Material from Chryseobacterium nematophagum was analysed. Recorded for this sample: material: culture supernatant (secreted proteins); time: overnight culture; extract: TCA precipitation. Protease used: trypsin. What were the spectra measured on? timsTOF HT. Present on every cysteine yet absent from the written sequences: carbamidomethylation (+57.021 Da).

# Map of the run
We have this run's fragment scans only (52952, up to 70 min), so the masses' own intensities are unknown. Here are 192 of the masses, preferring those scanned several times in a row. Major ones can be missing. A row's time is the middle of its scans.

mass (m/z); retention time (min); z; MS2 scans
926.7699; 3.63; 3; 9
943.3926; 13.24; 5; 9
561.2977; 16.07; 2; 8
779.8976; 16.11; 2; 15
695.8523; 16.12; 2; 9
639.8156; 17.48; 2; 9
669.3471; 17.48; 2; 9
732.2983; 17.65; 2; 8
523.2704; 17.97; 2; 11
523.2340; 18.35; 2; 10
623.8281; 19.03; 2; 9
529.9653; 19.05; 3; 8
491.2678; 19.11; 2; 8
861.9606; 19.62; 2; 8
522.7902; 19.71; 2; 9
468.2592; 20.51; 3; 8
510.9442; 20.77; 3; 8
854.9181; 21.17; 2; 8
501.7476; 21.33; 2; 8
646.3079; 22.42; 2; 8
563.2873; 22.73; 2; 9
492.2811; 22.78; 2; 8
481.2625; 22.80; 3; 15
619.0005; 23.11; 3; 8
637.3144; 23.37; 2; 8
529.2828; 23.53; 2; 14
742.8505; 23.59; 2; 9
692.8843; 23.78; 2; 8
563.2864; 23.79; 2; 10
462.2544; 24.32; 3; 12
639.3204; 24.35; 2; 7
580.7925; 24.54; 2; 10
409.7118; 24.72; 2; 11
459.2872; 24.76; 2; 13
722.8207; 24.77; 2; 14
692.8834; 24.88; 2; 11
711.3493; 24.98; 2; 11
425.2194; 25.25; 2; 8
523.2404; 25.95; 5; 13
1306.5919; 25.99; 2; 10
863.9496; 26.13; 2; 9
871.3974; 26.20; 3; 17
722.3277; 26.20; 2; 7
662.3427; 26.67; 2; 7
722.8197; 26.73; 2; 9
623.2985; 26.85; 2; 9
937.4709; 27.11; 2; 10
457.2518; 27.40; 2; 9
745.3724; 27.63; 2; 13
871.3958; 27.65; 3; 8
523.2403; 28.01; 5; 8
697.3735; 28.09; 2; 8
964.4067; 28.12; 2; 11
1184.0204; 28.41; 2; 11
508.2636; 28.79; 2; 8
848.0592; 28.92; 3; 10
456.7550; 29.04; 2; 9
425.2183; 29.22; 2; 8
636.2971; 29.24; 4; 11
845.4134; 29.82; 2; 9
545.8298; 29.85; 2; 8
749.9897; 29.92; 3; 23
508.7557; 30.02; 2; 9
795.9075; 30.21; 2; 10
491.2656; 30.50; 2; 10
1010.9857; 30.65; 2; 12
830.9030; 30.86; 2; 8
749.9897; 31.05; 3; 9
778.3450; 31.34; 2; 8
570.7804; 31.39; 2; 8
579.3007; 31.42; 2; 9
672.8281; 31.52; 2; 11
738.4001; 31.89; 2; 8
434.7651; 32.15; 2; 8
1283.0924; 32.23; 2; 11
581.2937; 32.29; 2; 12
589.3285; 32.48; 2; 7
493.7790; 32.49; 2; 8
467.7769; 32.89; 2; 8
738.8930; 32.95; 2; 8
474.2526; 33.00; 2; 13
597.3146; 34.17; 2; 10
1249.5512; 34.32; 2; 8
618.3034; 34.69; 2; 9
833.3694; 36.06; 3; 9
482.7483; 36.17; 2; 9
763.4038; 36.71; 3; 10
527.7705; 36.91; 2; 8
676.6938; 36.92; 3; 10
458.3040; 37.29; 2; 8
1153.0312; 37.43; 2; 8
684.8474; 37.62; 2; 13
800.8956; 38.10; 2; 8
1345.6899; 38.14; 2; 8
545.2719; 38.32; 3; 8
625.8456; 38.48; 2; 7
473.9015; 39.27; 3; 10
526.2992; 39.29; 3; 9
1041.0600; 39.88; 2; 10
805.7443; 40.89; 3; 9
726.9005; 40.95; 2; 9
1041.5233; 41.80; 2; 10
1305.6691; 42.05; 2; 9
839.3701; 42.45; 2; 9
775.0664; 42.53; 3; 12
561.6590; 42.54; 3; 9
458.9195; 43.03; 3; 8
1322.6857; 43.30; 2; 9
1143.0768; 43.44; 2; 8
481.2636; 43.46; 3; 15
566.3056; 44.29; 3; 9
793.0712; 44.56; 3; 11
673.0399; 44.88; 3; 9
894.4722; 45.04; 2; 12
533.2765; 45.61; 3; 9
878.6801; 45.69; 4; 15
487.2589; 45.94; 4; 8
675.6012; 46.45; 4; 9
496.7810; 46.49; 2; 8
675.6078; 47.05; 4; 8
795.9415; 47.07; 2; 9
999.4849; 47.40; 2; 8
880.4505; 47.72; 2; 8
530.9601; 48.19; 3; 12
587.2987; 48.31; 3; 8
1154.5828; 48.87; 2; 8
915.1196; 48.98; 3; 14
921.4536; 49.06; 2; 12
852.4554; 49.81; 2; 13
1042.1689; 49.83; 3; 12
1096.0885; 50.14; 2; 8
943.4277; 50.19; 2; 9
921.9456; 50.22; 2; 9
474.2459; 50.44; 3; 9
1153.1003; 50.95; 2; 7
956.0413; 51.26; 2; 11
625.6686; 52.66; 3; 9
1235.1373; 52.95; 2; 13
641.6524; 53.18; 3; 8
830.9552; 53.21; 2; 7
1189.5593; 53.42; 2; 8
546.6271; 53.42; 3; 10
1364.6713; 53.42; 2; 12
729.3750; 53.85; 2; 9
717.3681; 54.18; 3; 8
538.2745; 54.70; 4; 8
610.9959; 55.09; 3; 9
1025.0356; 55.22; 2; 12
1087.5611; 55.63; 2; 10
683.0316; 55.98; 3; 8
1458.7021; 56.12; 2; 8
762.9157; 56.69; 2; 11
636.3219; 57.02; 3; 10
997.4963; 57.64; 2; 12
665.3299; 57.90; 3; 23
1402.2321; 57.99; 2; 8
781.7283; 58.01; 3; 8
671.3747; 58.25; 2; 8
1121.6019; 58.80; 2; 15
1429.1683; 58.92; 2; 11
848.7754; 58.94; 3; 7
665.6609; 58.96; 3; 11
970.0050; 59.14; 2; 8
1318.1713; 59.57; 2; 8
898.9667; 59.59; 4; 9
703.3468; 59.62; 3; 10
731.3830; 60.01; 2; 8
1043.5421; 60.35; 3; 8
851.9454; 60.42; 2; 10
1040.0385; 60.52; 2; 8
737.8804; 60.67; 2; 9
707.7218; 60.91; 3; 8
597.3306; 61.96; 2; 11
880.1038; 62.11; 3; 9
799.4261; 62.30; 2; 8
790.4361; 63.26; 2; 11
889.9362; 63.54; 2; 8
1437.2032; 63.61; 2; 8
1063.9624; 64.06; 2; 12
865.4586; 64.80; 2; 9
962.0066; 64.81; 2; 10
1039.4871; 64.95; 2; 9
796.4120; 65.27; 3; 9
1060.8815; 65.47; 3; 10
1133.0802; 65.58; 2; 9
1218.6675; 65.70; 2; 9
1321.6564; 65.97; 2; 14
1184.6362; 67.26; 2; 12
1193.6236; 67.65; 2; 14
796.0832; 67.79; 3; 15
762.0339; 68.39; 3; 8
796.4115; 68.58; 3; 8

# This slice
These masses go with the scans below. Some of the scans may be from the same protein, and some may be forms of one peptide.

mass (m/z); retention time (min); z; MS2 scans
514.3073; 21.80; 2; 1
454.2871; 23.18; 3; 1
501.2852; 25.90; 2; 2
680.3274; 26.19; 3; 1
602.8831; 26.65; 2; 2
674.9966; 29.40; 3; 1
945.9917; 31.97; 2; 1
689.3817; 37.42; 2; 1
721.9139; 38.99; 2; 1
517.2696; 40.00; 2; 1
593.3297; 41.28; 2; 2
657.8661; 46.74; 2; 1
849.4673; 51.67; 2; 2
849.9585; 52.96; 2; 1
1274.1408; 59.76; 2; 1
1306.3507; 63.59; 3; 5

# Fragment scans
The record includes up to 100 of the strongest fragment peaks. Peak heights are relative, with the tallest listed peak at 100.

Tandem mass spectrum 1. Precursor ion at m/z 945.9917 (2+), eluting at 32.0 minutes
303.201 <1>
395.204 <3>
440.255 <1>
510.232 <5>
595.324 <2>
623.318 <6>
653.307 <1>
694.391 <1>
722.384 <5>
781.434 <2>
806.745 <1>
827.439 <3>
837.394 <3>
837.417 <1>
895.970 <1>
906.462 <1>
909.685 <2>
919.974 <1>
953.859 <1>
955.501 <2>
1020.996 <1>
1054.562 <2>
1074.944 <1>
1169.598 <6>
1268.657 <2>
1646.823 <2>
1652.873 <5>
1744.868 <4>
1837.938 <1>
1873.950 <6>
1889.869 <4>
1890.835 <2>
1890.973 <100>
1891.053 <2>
Matched peaks:
1890.973	precursor+
1169.598	y12+
623.318	b6+
722.384	b7+
1652.873	y17+
510.232	b5+
1744.868	b18+
395.204	b4+
955.501	y10+
781.434	y8+
1054.562	y11+
1268.657	y13+
595.324	a6+
694.391	a7+
303.201	y3+
440.255	y4+
837.417	b8+
Possible peptides:
  THGVDLVDVSSGGNIHGVK [0.99]

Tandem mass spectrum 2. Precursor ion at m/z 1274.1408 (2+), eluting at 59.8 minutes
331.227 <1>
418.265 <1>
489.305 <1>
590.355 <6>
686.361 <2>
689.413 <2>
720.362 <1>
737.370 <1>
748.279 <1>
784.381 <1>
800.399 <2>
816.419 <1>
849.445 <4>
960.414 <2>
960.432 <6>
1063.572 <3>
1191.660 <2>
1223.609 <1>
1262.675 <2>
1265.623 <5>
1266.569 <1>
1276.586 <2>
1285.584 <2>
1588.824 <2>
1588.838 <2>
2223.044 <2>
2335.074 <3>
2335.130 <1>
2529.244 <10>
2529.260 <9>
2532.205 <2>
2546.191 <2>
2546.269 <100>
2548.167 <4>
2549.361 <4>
Matched peaks:
960.432	b8+
590.355	y6+
1265.623	precursor-NH3++
849.445	y8+
1063.572	y10+
1285.584	b11+
689.413	y7+
800.399	b7+
1262.675	y12+
686.361	b6+
1191.660	y11+
2335.130	y21+
489.305	y5+
418.265	y4+
737.370	y14-NH3++
Possible peptides:
  IVLDMNNCPDIAQTLCVTASALK [0.99]

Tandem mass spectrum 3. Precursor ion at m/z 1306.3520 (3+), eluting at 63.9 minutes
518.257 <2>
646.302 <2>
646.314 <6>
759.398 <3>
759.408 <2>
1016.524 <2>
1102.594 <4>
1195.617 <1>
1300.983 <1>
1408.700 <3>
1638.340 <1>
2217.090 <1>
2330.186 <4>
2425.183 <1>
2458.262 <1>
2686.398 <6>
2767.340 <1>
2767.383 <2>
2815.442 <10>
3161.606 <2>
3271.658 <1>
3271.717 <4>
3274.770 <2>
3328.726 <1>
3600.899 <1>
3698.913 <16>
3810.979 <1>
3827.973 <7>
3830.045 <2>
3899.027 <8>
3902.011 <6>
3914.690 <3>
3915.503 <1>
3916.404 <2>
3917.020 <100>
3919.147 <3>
Matched peaks:
3917.020	precursor+
2815.442	b24+
3827.973	b34+
646.314	y7+
2686.398	b23+
1102.594	y11+
2330.186	b20+
3271.717	b28+
759.398	y8+
518.257	y5+
2458.262	b21+
2767.340	y25+
2217.090	b19+
3810.979	b34-NH3+
3328.726	b29+
Possible peptides:
  RVLNALQQNIANYEQQFGEIKEVEPFVLGASNVQA [0.90]

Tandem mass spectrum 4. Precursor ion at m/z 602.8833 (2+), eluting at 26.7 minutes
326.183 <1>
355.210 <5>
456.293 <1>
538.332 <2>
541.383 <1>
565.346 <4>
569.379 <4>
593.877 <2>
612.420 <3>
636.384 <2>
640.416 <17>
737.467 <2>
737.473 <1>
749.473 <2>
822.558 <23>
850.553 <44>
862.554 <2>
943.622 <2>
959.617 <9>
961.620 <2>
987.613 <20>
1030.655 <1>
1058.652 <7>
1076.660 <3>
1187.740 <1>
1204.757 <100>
Matched peaks:
1204.757	precursor+
850.553	b8+
822.558	a8+
987.613	b9+
640.416	b6+
959.617	a9+
1058.652	b10+
355.210	y3+
565.346	y5+
569.379	b5+
612.420	a6+
737.467	b7+
636.384	y6+
593.877	precursor-H2O++
862.554	y8+
961.620	y9+
749.473	y7+
456.293	b4+
326.183	b3-NH3+
1030.655	a10+
541.383	a5+
Possible peptides:
  SRVILAPLHAK [0.99]

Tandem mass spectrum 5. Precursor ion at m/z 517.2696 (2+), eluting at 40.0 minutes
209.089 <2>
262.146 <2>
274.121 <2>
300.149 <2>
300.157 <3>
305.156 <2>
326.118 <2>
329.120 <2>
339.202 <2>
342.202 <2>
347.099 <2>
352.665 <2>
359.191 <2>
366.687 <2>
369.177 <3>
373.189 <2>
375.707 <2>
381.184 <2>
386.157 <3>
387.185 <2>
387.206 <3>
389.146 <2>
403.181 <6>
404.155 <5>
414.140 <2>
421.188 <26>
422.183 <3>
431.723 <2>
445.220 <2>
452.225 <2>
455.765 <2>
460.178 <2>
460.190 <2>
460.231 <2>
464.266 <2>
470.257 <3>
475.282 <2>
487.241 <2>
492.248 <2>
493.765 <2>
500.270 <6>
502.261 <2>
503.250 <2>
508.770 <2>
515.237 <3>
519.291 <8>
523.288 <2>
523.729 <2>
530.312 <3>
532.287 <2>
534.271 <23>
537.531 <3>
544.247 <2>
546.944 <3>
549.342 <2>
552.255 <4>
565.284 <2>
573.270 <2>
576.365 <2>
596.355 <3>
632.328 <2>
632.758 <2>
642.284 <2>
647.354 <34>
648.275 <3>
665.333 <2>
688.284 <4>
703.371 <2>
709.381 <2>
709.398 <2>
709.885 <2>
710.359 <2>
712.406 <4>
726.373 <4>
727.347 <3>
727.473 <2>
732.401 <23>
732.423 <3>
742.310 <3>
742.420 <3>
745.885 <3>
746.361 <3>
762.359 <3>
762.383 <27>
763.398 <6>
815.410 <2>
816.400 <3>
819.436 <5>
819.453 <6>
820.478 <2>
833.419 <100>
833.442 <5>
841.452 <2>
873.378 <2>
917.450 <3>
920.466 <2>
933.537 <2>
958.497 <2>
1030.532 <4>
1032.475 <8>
Matched peaks:
833.419	y7+
647.354	y5+
762.383	y6+
421.188	y3+
534.271	y4+
500.270	b5+
404.155	y3-NH3+
387.206	int. ILC
300.157	int. IAD
369.177	b4-H2O+
816.400	y7-NH3+
387.185	b4+
342.202	int. DIL
274.121	int. LC
815.410	y7-H2O+
359.191	a4+
Possible peptides:
  SIADILCNK [0.99]

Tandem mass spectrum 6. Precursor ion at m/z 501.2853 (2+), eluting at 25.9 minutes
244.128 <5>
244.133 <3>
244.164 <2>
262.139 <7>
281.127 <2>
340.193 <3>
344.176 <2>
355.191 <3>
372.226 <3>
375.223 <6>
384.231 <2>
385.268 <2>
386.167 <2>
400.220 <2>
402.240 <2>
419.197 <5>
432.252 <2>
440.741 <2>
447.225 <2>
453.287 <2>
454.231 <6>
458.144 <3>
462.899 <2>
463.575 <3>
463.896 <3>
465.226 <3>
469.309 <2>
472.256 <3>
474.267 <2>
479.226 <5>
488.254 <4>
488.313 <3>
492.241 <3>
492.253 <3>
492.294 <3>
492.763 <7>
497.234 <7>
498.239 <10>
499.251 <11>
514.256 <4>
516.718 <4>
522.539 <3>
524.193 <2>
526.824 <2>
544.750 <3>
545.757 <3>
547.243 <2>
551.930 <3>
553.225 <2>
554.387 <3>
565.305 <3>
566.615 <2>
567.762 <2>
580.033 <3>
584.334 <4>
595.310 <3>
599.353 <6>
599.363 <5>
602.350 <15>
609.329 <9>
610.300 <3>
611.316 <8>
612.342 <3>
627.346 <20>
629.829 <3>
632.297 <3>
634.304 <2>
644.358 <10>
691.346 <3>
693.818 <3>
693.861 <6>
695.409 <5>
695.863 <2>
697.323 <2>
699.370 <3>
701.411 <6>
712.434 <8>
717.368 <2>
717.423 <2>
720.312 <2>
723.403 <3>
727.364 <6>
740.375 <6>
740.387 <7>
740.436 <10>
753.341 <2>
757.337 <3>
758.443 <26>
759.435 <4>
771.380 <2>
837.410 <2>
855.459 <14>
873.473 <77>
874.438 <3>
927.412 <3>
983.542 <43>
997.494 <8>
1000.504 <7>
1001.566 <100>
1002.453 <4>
Matched peaks:
1001.566	precursor+
873.473	y8+
758.443	y7+
627.346	b6+
602.350	y5+
855.459	b8+
740.436	b7+
609.329	b6-H2O+
712.434	a7+
262.139	y2+
497.234	b5-NH3+
492.763	precursor-NH3++
701.411	y6+
375.223	y3+
599.353	a6+
244.128	b2+
514.256	b5+
584.334	y5-H2O+
723.403	b7-NH3+
372.226	a4+
488.313	y4+
386.167	int. DGVN
400.220	b4+
Possible peptides:
  KDGVNLLDK [0.99]

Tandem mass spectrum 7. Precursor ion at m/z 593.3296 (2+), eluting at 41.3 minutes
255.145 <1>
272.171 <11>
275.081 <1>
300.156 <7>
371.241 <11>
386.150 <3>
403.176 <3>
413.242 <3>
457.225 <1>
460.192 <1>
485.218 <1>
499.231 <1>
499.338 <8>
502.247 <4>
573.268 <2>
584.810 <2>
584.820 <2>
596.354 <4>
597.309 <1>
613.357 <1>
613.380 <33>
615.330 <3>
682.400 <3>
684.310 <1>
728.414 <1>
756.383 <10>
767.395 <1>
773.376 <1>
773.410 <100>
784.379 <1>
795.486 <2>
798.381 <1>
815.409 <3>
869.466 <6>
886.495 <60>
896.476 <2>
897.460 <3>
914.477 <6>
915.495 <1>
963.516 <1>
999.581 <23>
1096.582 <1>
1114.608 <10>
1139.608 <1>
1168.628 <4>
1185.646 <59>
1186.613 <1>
Matched peaks:
773.410	y6+
886.495	y7+
1185.646	precursor+
613.380	y5+
999.581	y8+
371.241	y3+
272.171	y2+
1114.608	y9+
756.383	y6-NH3+
499.338	y4+
300.156	b3+
914.477	b8+
869.466	y7-NH3+
502.247	int. CNKV
596.354	y5-NH3+
413.242	b4+
897.460	b8-NH3+
815.409	b7+
403.176	int. CNK
896.476	b8-H2O+
584.810	precursor-NH3++
573.268	b5+
798.381	b7-NH3+
255.145	y2-NH3+
275.081	int. CN
Possible peptides:
  ADILCNKVPR [0.99]

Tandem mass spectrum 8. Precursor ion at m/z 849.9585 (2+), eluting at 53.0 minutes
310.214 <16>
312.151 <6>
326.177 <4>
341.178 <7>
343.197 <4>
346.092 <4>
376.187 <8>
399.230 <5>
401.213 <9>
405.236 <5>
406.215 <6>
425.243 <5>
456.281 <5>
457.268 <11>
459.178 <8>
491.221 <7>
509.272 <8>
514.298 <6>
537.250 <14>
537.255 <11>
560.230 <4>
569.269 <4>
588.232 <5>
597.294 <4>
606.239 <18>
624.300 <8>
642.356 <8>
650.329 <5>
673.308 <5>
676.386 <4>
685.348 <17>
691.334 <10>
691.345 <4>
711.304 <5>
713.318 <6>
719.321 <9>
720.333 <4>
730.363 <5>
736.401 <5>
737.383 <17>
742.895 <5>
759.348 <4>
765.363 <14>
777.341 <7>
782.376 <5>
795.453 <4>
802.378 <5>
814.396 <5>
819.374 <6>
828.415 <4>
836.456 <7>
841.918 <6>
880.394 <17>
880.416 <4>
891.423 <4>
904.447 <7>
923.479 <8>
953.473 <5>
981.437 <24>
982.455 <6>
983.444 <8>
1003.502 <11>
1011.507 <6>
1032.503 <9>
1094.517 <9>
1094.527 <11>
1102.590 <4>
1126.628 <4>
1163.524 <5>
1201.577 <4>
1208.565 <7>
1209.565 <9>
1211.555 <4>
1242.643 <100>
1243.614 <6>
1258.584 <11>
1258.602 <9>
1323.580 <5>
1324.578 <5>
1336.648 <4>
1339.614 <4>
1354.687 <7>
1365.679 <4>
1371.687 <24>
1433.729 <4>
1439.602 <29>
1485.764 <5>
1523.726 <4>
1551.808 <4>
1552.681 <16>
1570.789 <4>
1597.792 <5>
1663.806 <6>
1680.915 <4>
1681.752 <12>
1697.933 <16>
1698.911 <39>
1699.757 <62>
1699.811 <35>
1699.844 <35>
Matched peaks:
1242.643	y10+
1698.911	precursor+
1371.687	y11+
310.214	b3-H2O+
457.268	b4+
401.213	y3+
1032.503	y8+
642.356	y5+
904.447	y7+
514.298	y4+
742.895	y12++
795.453	b7+
Possible peptides:
  ITLQ[Deamidated]PIQN[Deamidated]FQLPER [0.90]
  ITLQ[Deamidated]PIQNFQ[Deamidated]LPER [0.05]
These differ only in where the modification sits.

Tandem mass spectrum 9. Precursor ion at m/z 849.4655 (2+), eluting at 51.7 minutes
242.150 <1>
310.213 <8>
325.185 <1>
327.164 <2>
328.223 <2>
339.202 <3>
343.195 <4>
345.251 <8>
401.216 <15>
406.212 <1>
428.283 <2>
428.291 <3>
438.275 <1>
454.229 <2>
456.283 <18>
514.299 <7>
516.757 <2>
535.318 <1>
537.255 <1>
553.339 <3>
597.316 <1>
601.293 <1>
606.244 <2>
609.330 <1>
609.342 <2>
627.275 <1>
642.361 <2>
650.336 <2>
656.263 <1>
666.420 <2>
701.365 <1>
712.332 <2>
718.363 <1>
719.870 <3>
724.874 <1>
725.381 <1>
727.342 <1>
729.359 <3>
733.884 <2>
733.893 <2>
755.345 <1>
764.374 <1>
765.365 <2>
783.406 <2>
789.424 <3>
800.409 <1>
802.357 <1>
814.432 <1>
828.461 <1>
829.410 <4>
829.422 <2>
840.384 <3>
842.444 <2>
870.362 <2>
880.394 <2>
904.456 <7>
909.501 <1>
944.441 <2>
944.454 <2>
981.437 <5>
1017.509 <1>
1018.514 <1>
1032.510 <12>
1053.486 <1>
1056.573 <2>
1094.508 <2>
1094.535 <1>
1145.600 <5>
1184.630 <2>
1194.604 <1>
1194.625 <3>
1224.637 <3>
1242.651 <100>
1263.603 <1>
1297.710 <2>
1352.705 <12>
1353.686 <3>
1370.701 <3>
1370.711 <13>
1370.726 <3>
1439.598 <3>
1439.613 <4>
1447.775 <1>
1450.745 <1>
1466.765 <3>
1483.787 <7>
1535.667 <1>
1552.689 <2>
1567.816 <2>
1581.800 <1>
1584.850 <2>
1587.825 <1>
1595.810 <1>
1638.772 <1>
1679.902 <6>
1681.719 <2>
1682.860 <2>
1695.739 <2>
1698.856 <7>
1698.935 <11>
Matched peaks:
1242.651	y10+
456.283	b4+
401.216	y3+
1370.711	y11+
1352.705	y11-H2O+
1032.510	y8+
310.213	b3-H2O+
1483.787	y12+
904.456	y7+
514.299	y4+
1145.600	y9+
1466.765	y12-NH3+
789.424	y6+
1353.686	y11-NH3+
339.202	int. LQP
729.359	int. PIQDFQ
553.339	b5+
1224.637	y10-H2O+
428.291	a4+
328.223	b3+
454.229	int. PIQD
733.884	y12-NH3++
1567.816	y13-NH3+
1584.850	y13+
642.361	y5+
666.420	b6+
1297.710	b11+
1184.630	b10+
516.757	y8++
1056.573	b9+
242.150	int. LQ
438.275	b4-H2O+
909.501	b8+
535.318	b5-H2O+
Possible peptides:
  ITLQPIQDFQLPER [0.99]
Likely co-fragmented peptide: FLDDDLTDDIMCVK, charge 2, m/z 850.38; its peaks: y3+ 406.212, y4+ 537.255, b5+ 606.244, y5+ 650.336, y6+ 765.365, y7+ 880.394, y8+ 981.437, y12+ 1439.598, y13+ 1552.689

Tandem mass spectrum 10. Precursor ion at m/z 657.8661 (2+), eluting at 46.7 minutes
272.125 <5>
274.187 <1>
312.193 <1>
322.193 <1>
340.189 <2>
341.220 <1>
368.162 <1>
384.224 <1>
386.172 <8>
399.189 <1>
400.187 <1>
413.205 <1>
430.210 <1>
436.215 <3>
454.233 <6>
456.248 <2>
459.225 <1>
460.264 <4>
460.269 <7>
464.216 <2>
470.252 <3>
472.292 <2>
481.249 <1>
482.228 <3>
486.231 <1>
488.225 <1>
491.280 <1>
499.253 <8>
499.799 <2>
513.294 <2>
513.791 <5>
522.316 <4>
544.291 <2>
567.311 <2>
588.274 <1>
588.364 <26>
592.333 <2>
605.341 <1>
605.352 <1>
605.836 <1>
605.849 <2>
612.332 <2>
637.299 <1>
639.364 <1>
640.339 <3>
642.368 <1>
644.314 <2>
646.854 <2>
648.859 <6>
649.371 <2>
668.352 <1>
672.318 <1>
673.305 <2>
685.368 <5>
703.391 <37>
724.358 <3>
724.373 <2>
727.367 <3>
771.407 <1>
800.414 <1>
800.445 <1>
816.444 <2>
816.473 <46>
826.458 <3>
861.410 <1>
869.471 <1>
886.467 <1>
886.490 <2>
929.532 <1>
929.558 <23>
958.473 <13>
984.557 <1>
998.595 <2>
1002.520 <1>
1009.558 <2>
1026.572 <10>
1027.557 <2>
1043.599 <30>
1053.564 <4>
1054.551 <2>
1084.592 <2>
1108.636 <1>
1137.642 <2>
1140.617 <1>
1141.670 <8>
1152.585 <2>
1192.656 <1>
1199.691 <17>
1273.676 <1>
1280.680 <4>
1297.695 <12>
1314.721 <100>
Matched peaks:
1314.721	precursor+
816.473	y6+
703.391	y5+
1043.599	y8+
588.364	y4+
929.558	y7+
1199.691	y10+
1026.572	y8-NH3+
386.172	b4+
499.253	b5+
648.859	precursor-H2O++
272.125	b3+
685.368	y5-H2O+
513.791	y8-NH3++
460.264	y3+
727.367	b7+
482.228	b5-NH3+
456.248	int. NLLD
513.294	y8-H2O++
612.332	b6+
430.210	int. DKW
1140.617	b10+
341.220	int. NLL
384.224	int. GVNL
368.162	b4-H2O+
481.249	b5-H2O+
274.187	y2+
Possible peptides:
  DGVNLLDKWVR [0.99]

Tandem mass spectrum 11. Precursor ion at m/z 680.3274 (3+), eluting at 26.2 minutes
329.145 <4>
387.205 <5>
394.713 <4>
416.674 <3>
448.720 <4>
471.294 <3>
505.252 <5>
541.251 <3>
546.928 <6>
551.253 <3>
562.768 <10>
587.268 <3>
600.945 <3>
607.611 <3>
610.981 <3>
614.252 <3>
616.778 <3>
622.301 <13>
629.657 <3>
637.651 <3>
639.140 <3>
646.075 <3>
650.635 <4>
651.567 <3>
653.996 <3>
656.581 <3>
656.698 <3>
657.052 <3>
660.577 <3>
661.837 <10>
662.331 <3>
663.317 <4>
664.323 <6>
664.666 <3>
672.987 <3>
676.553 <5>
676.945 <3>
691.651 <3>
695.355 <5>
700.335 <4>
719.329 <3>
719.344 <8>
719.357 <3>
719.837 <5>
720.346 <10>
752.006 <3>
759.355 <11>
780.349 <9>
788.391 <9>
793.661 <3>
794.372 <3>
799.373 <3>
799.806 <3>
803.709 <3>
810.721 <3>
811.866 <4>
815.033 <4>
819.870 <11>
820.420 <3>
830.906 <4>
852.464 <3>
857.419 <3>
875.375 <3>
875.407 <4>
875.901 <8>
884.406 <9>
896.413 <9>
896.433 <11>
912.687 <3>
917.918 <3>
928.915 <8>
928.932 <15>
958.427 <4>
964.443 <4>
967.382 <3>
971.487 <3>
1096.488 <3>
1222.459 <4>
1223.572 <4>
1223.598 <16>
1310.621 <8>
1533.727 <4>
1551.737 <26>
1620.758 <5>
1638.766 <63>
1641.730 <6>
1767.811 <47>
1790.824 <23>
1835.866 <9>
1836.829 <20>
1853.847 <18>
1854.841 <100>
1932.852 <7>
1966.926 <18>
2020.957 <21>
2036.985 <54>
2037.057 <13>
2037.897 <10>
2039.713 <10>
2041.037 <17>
Matched peaks:
1854.841	y17+
1638.766	y15+
1767.811	y16+
1551.737	y14+
1836.829	y17-H2O+
1223.598	y11+
622.301	y6+
759.355	y7+
562.768	y10++
661.837	y12++
884.406	y16++
896.413	y8+
719.344	y13++
875.901	y16-NH3++
1620.758	y15-H2O+
695.355	y7-CH4SO+
505.252	y9++
875.407	y16-H2O++
700.335	b13-H2O++
329.145	int. NDV
1533.727	y14-H2O+
551.253	y5+
Possible peptides:
  ALSESNDVVDIHHAGTAM[Oxidation]R [0.99]

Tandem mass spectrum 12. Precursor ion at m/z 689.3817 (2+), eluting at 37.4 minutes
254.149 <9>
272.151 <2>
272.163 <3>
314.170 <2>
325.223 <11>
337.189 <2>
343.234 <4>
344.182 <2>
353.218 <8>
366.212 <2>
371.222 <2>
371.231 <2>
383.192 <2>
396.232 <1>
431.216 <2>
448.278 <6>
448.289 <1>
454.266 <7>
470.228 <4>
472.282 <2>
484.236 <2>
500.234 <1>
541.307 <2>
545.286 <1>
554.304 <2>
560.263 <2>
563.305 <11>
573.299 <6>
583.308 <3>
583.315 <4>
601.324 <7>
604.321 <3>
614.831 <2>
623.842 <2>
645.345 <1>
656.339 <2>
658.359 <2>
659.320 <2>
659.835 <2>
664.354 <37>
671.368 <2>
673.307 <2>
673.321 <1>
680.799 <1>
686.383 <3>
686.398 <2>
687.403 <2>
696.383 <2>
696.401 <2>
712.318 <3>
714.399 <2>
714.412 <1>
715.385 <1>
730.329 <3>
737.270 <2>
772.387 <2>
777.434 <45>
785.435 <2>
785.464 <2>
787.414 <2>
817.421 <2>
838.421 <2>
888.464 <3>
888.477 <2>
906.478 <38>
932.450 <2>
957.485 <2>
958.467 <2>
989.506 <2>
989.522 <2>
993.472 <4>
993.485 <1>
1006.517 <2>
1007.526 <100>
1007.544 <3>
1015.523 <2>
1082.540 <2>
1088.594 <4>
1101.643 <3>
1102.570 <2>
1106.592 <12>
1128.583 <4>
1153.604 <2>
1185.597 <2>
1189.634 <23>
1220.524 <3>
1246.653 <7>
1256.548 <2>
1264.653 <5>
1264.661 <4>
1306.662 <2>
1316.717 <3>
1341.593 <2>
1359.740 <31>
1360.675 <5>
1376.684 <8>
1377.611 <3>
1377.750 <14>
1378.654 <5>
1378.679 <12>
Matched peaks:
1007.526	y9+
777.434	y7+
906.478	y8+
664.354	y6+
1189.634	y11-H2O+
1377.750	precursor+
1106.592	y10+
563.305	y5+
254.149	b3-H2O+
353.218	b4-H2O+
1246.653	y12-H2O+
454.266	b5-H2O+
601.324	b6+
448.278	y4+
1264.661	y12+
1088.594	y10-H2O+
343.234	y3-H2O+
583.308	b6-H2O+
272.163	b3+
888.464	y8-H2O+
604.321	y11++
696.401	b7-H2O+
989.522	y9-H2O+
431.216	int. TVTE
714.399	b7+
623.842	y12-H2O++
472.282	b5+
371.231	b4+
344.182	int. TEI
545.286	y5-H2O+
Possible peptides:
  LGTVTEITDSTIK [0.99]

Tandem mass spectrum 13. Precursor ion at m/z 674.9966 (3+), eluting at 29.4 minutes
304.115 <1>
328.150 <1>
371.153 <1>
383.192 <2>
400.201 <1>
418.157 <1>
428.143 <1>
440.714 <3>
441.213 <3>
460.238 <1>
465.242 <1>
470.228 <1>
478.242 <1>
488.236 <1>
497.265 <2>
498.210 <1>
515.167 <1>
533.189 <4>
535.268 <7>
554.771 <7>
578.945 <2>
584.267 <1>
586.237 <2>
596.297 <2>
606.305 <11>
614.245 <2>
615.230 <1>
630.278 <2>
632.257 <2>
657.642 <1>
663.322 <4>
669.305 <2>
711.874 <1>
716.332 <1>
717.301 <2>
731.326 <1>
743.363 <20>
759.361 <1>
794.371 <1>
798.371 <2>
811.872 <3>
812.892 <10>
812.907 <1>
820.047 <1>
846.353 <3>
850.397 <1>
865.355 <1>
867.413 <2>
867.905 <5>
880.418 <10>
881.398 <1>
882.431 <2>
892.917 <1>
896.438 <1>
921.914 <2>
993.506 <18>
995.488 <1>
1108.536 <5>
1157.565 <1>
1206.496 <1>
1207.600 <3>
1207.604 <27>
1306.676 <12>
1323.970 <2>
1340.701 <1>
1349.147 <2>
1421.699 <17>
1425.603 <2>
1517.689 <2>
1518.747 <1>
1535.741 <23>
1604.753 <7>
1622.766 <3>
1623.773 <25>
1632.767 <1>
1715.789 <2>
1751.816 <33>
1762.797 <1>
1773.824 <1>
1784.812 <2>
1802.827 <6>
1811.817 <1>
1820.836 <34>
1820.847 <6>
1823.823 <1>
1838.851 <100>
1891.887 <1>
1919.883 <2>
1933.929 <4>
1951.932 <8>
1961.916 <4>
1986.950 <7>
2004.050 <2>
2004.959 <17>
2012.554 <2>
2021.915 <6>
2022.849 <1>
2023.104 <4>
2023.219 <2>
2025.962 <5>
Against scan 11, the neutral mass is about 15.99 Da lighter. Shifted by that mass, divided by the ion's charge: scan 11's y5+ to 535.268, y6+ to 606.305, y7+ to 743.363, y8+ to 880.418, y10++ to 554.771.
Matched peaks:
1838.851	y17+
1820.836	y17-H2O+
1751.816	y16+
1535.741	y14+
743.363	y7+
993.506	y9+
1421.699	y13+
1306.676	y12+
606.305	y6+
880.418	y8+
1951.932	y18+
535.268	y5+
1604.753	y15-H2O+
554.771	y10++
1108.536	y10+
867.905	y16-NH3++
1933.929	y18-H2O+
1207.600	y11+
441.213	y8++ 13C
440.714	y8++
1622.766	y15+
383.192	b4-H2O+
867.413	y16-H2O++
717.301	b7+
798.371	b8-H2O+
470.228	b5-H2O+
759.361	y14-H2O++
304.115	int. SES
418.157	int. SESN
478.242	y4+
488.236	b5+
850.397	b17-H2O++
460.238	y4-H2O+
584.267	b6-H2O+
Possible peptides:
  ALSESNDVVDIHHAGTAMR [0.99]

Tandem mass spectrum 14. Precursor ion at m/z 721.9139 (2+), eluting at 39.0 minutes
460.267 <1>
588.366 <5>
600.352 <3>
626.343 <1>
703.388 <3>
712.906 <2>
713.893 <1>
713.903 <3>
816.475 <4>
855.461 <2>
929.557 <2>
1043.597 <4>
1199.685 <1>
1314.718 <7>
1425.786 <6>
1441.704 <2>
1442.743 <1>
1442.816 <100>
Against scan 10, the neutral mass is about 128.10 Da heavier. Recurring here: that scan's y3+, y4+, y5+, y6+, y7+, y8+ and y10+. Shifted by that mass: scan 10's b7+ to 855.461 (b8+ here).
Matched peaks:
1442.816	precursor+
1314.718	y11+
588.366	y4+
1043.597	y8+
816.475	y6+
703.388	y5+
600.352	y10++
929.557	y7+
712.906	precursor-H2O++
855.461	b8+
1199.685	y10+
626.343	b11-NH3++
460.267	y3+
Possible peptides:
  KDGVNLLDKWVR [0.99]

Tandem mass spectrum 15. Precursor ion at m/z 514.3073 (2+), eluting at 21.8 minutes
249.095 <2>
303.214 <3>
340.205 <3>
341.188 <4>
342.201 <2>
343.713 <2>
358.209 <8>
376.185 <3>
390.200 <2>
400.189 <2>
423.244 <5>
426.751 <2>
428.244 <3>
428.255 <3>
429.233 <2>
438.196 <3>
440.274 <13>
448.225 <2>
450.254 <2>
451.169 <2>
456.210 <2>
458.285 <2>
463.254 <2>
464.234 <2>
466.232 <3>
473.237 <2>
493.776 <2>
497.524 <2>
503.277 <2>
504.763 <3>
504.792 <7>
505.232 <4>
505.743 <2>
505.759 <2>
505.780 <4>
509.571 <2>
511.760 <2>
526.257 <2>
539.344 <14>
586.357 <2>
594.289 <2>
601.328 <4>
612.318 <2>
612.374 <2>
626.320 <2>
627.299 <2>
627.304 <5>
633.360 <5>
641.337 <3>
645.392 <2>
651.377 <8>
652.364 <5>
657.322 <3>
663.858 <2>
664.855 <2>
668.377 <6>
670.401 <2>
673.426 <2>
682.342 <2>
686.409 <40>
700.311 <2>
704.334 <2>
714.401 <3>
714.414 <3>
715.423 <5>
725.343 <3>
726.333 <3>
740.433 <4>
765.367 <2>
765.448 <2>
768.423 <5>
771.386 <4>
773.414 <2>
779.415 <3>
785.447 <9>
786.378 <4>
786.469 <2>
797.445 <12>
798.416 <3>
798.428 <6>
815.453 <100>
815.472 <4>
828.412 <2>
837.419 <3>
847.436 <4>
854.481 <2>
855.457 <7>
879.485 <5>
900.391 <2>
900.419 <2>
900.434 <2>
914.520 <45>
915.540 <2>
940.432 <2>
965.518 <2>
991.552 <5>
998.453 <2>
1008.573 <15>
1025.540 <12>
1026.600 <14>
Matched peaks:
815.453	y6+
914.520	y7+
686.409	y5+
539.344	y4+
440.274	y3+
797.445	y6-H2O+
798.428	y6-NH3+
423.244	y3-NH3+
303.214	y2+
376.185	int. VEF
342.201	b3+
343.713	y5++
Possible peptides:
  IVEFVHKR [0.99]

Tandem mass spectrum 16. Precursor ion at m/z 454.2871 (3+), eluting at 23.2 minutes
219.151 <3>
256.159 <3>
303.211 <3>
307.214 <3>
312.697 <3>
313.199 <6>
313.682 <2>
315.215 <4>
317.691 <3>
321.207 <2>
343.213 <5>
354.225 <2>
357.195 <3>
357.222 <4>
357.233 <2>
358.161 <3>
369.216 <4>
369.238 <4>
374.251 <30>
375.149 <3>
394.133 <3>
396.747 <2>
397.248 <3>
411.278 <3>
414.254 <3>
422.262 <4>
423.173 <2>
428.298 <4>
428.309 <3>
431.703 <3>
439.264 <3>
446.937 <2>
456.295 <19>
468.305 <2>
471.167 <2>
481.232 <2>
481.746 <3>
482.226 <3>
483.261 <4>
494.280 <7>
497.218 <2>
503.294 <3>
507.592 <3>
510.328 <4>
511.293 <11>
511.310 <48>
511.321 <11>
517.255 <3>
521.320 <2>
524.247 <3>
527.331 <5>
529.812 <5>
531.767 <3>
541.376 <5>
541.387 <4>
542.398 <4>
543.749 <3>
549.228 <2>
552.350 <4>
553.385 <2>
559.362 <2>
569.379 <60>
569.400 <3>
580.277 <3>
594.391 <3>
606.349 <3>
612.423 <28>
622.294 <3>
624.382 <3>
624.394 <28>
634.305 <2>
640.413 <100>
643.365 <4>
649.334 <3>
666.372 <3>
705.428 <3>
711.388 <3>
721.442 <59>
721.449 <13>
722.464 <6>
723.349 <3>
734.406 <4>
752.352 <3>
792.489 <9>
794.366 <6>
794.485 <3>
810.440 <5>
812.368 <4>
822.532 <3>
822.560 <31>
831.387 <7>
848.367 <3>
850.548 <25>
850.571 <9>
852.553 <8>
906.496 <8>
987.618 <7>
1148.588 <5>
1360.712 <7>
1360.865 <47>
Against scan 4, this peptide measures about 156.09 Da heavier. Shared peaks include that scan's b4+, b5+, b6+, b8+ and b9+. Moved by the same mass: scan 4's y3+ to 511.310 (y4+ here), y5+ to 721.449 (y6+ here), y6+ to 792.489 (y7+ here).
Matched peaks:
640.413	b6+
569.379	b5+
511.310	y4+
1360.865	precursor+
822.560	a8+
374.251	y3+
612.423	a6+
624.394	y5+
850.548	b8+
456.295	b4+
721.449	y6+
792.489	y7+
987.618	b9+
494.280	y4-NH3+
343.213	b3+
315.215	a3+
357.222	y3-NH3+
552.350	b5-NH3+
369.238	b7++
428.298	a4+
303.211	y2+
256.159	y4++
439.264	b4-NH3+
312.697	y5++
521.320	b10-NH3++
396.747	y7++
559.362	y10++
Possible peptides:
  SRVILAPLHAKR [0.90]

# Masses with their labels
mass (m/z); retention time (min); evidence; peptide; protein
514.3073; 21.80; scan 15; IVEFVHKR; namA
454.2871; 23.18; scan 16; SRVILAPLHAKR; DUF3467 domain-containing protein (A0A3M7L7V4)
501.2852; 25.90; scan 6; KDGVNLLDK; MvdD family ATP-grasp ribosomal peptide maturase (A0A3M7L9R2)
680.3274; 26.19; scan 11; ALSESNDVVDIHHAGTAM[Oxidation]R; 3-phosphoshikimate 1-carboxyvinyltransferase (A0A3M7L8B6)
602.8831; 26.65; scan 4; SRVILAPLHAK; DUF3467 domain-containing protein (A0A3M7L7V4)
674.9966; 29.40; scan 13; ALSESNDVVDIHHAGTAMR; 3-phosphoshikimate 1-carboxyvinyltransferase (A0A3M7L8B6)
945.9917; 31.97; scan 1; THGVDLVDVSSGGNIHGVK; namA
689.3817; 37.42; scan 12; LGTVTEITDSTIK; 3-phosphoshikimate 1-carboxyvinyltransferase (A0A3M7L8B6)
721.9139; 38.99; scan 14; KDGVNLLDKWVR; MvdD family ATP-grasp ribosomal peptide maturase (A0A3M7L9R2)
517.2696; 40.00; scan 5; SIADILCNK; MvdD family ATP-grasp ribosomal peptide maturase (A0A3M7L9R2)
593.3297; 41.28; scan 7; ADILCNKVPR; MvdD family ATP-grasp ribosomal peptide maturase (A0A3M7L9R2)
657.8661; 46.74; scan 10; DGVNLLDKWVR; MvdD family ATP-grasp ribosomal peptide maturase (A0A3M7L9R2)
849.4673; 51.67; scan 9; ITLQPIQDFQLPER; 3-phosphoshikimate 1-carboxyvinyltransferase (A0A3M7L8B6)
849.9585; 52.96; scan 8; ITLQ[Deamidated]PIQN[Deamidated]FQLPER (site uncertain); a variant or close relative of 3-phosphoshikimate 1-carboxyvinyltransferase (A0A3M7L8B6)
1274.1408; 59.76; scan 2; IVLDMNNCPDIAQTLCVTASALK; 3-phosphoshikimate 1-carboxyvinyltransferase (A0A3M7L8B6)
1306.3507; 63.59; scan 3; RVLNALQQNIANYEQQFGEIKEVEPFVLGASNVQA; DUF3467 domain-containing protein (A0A3M7L7V4)

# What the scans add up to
- Scans 1 and 15: 2 peptides of NADPH dehydrogenase NamA (namA, A0A3M7LBR6). These scans cover residues 83-90 and 248-266 of its 350 residues.
- Scans 2, 8, 9, 11, 12 and 13: 5 peptides of 3-phosphoshikimate 1-carboxyvinyltransferase (D1632_18055, A0A3M7L8B6) or of its close relatives.
- Scans 3, 4 and 16: 3 peptides of DUF3467 domain-containing protein (D1631_16835, A0A3M7L7V4). These scans cover residues 56-101 of its 101 residues.
- Scans 5, 6, 7, 10 and 14: 5 peptides of MvdD family ATP-grasp ribosomal peptide maturase (D1632_07820, A0A3M7L9R2). These scans cover residues 244-255 and 316-327 of its 334 residues.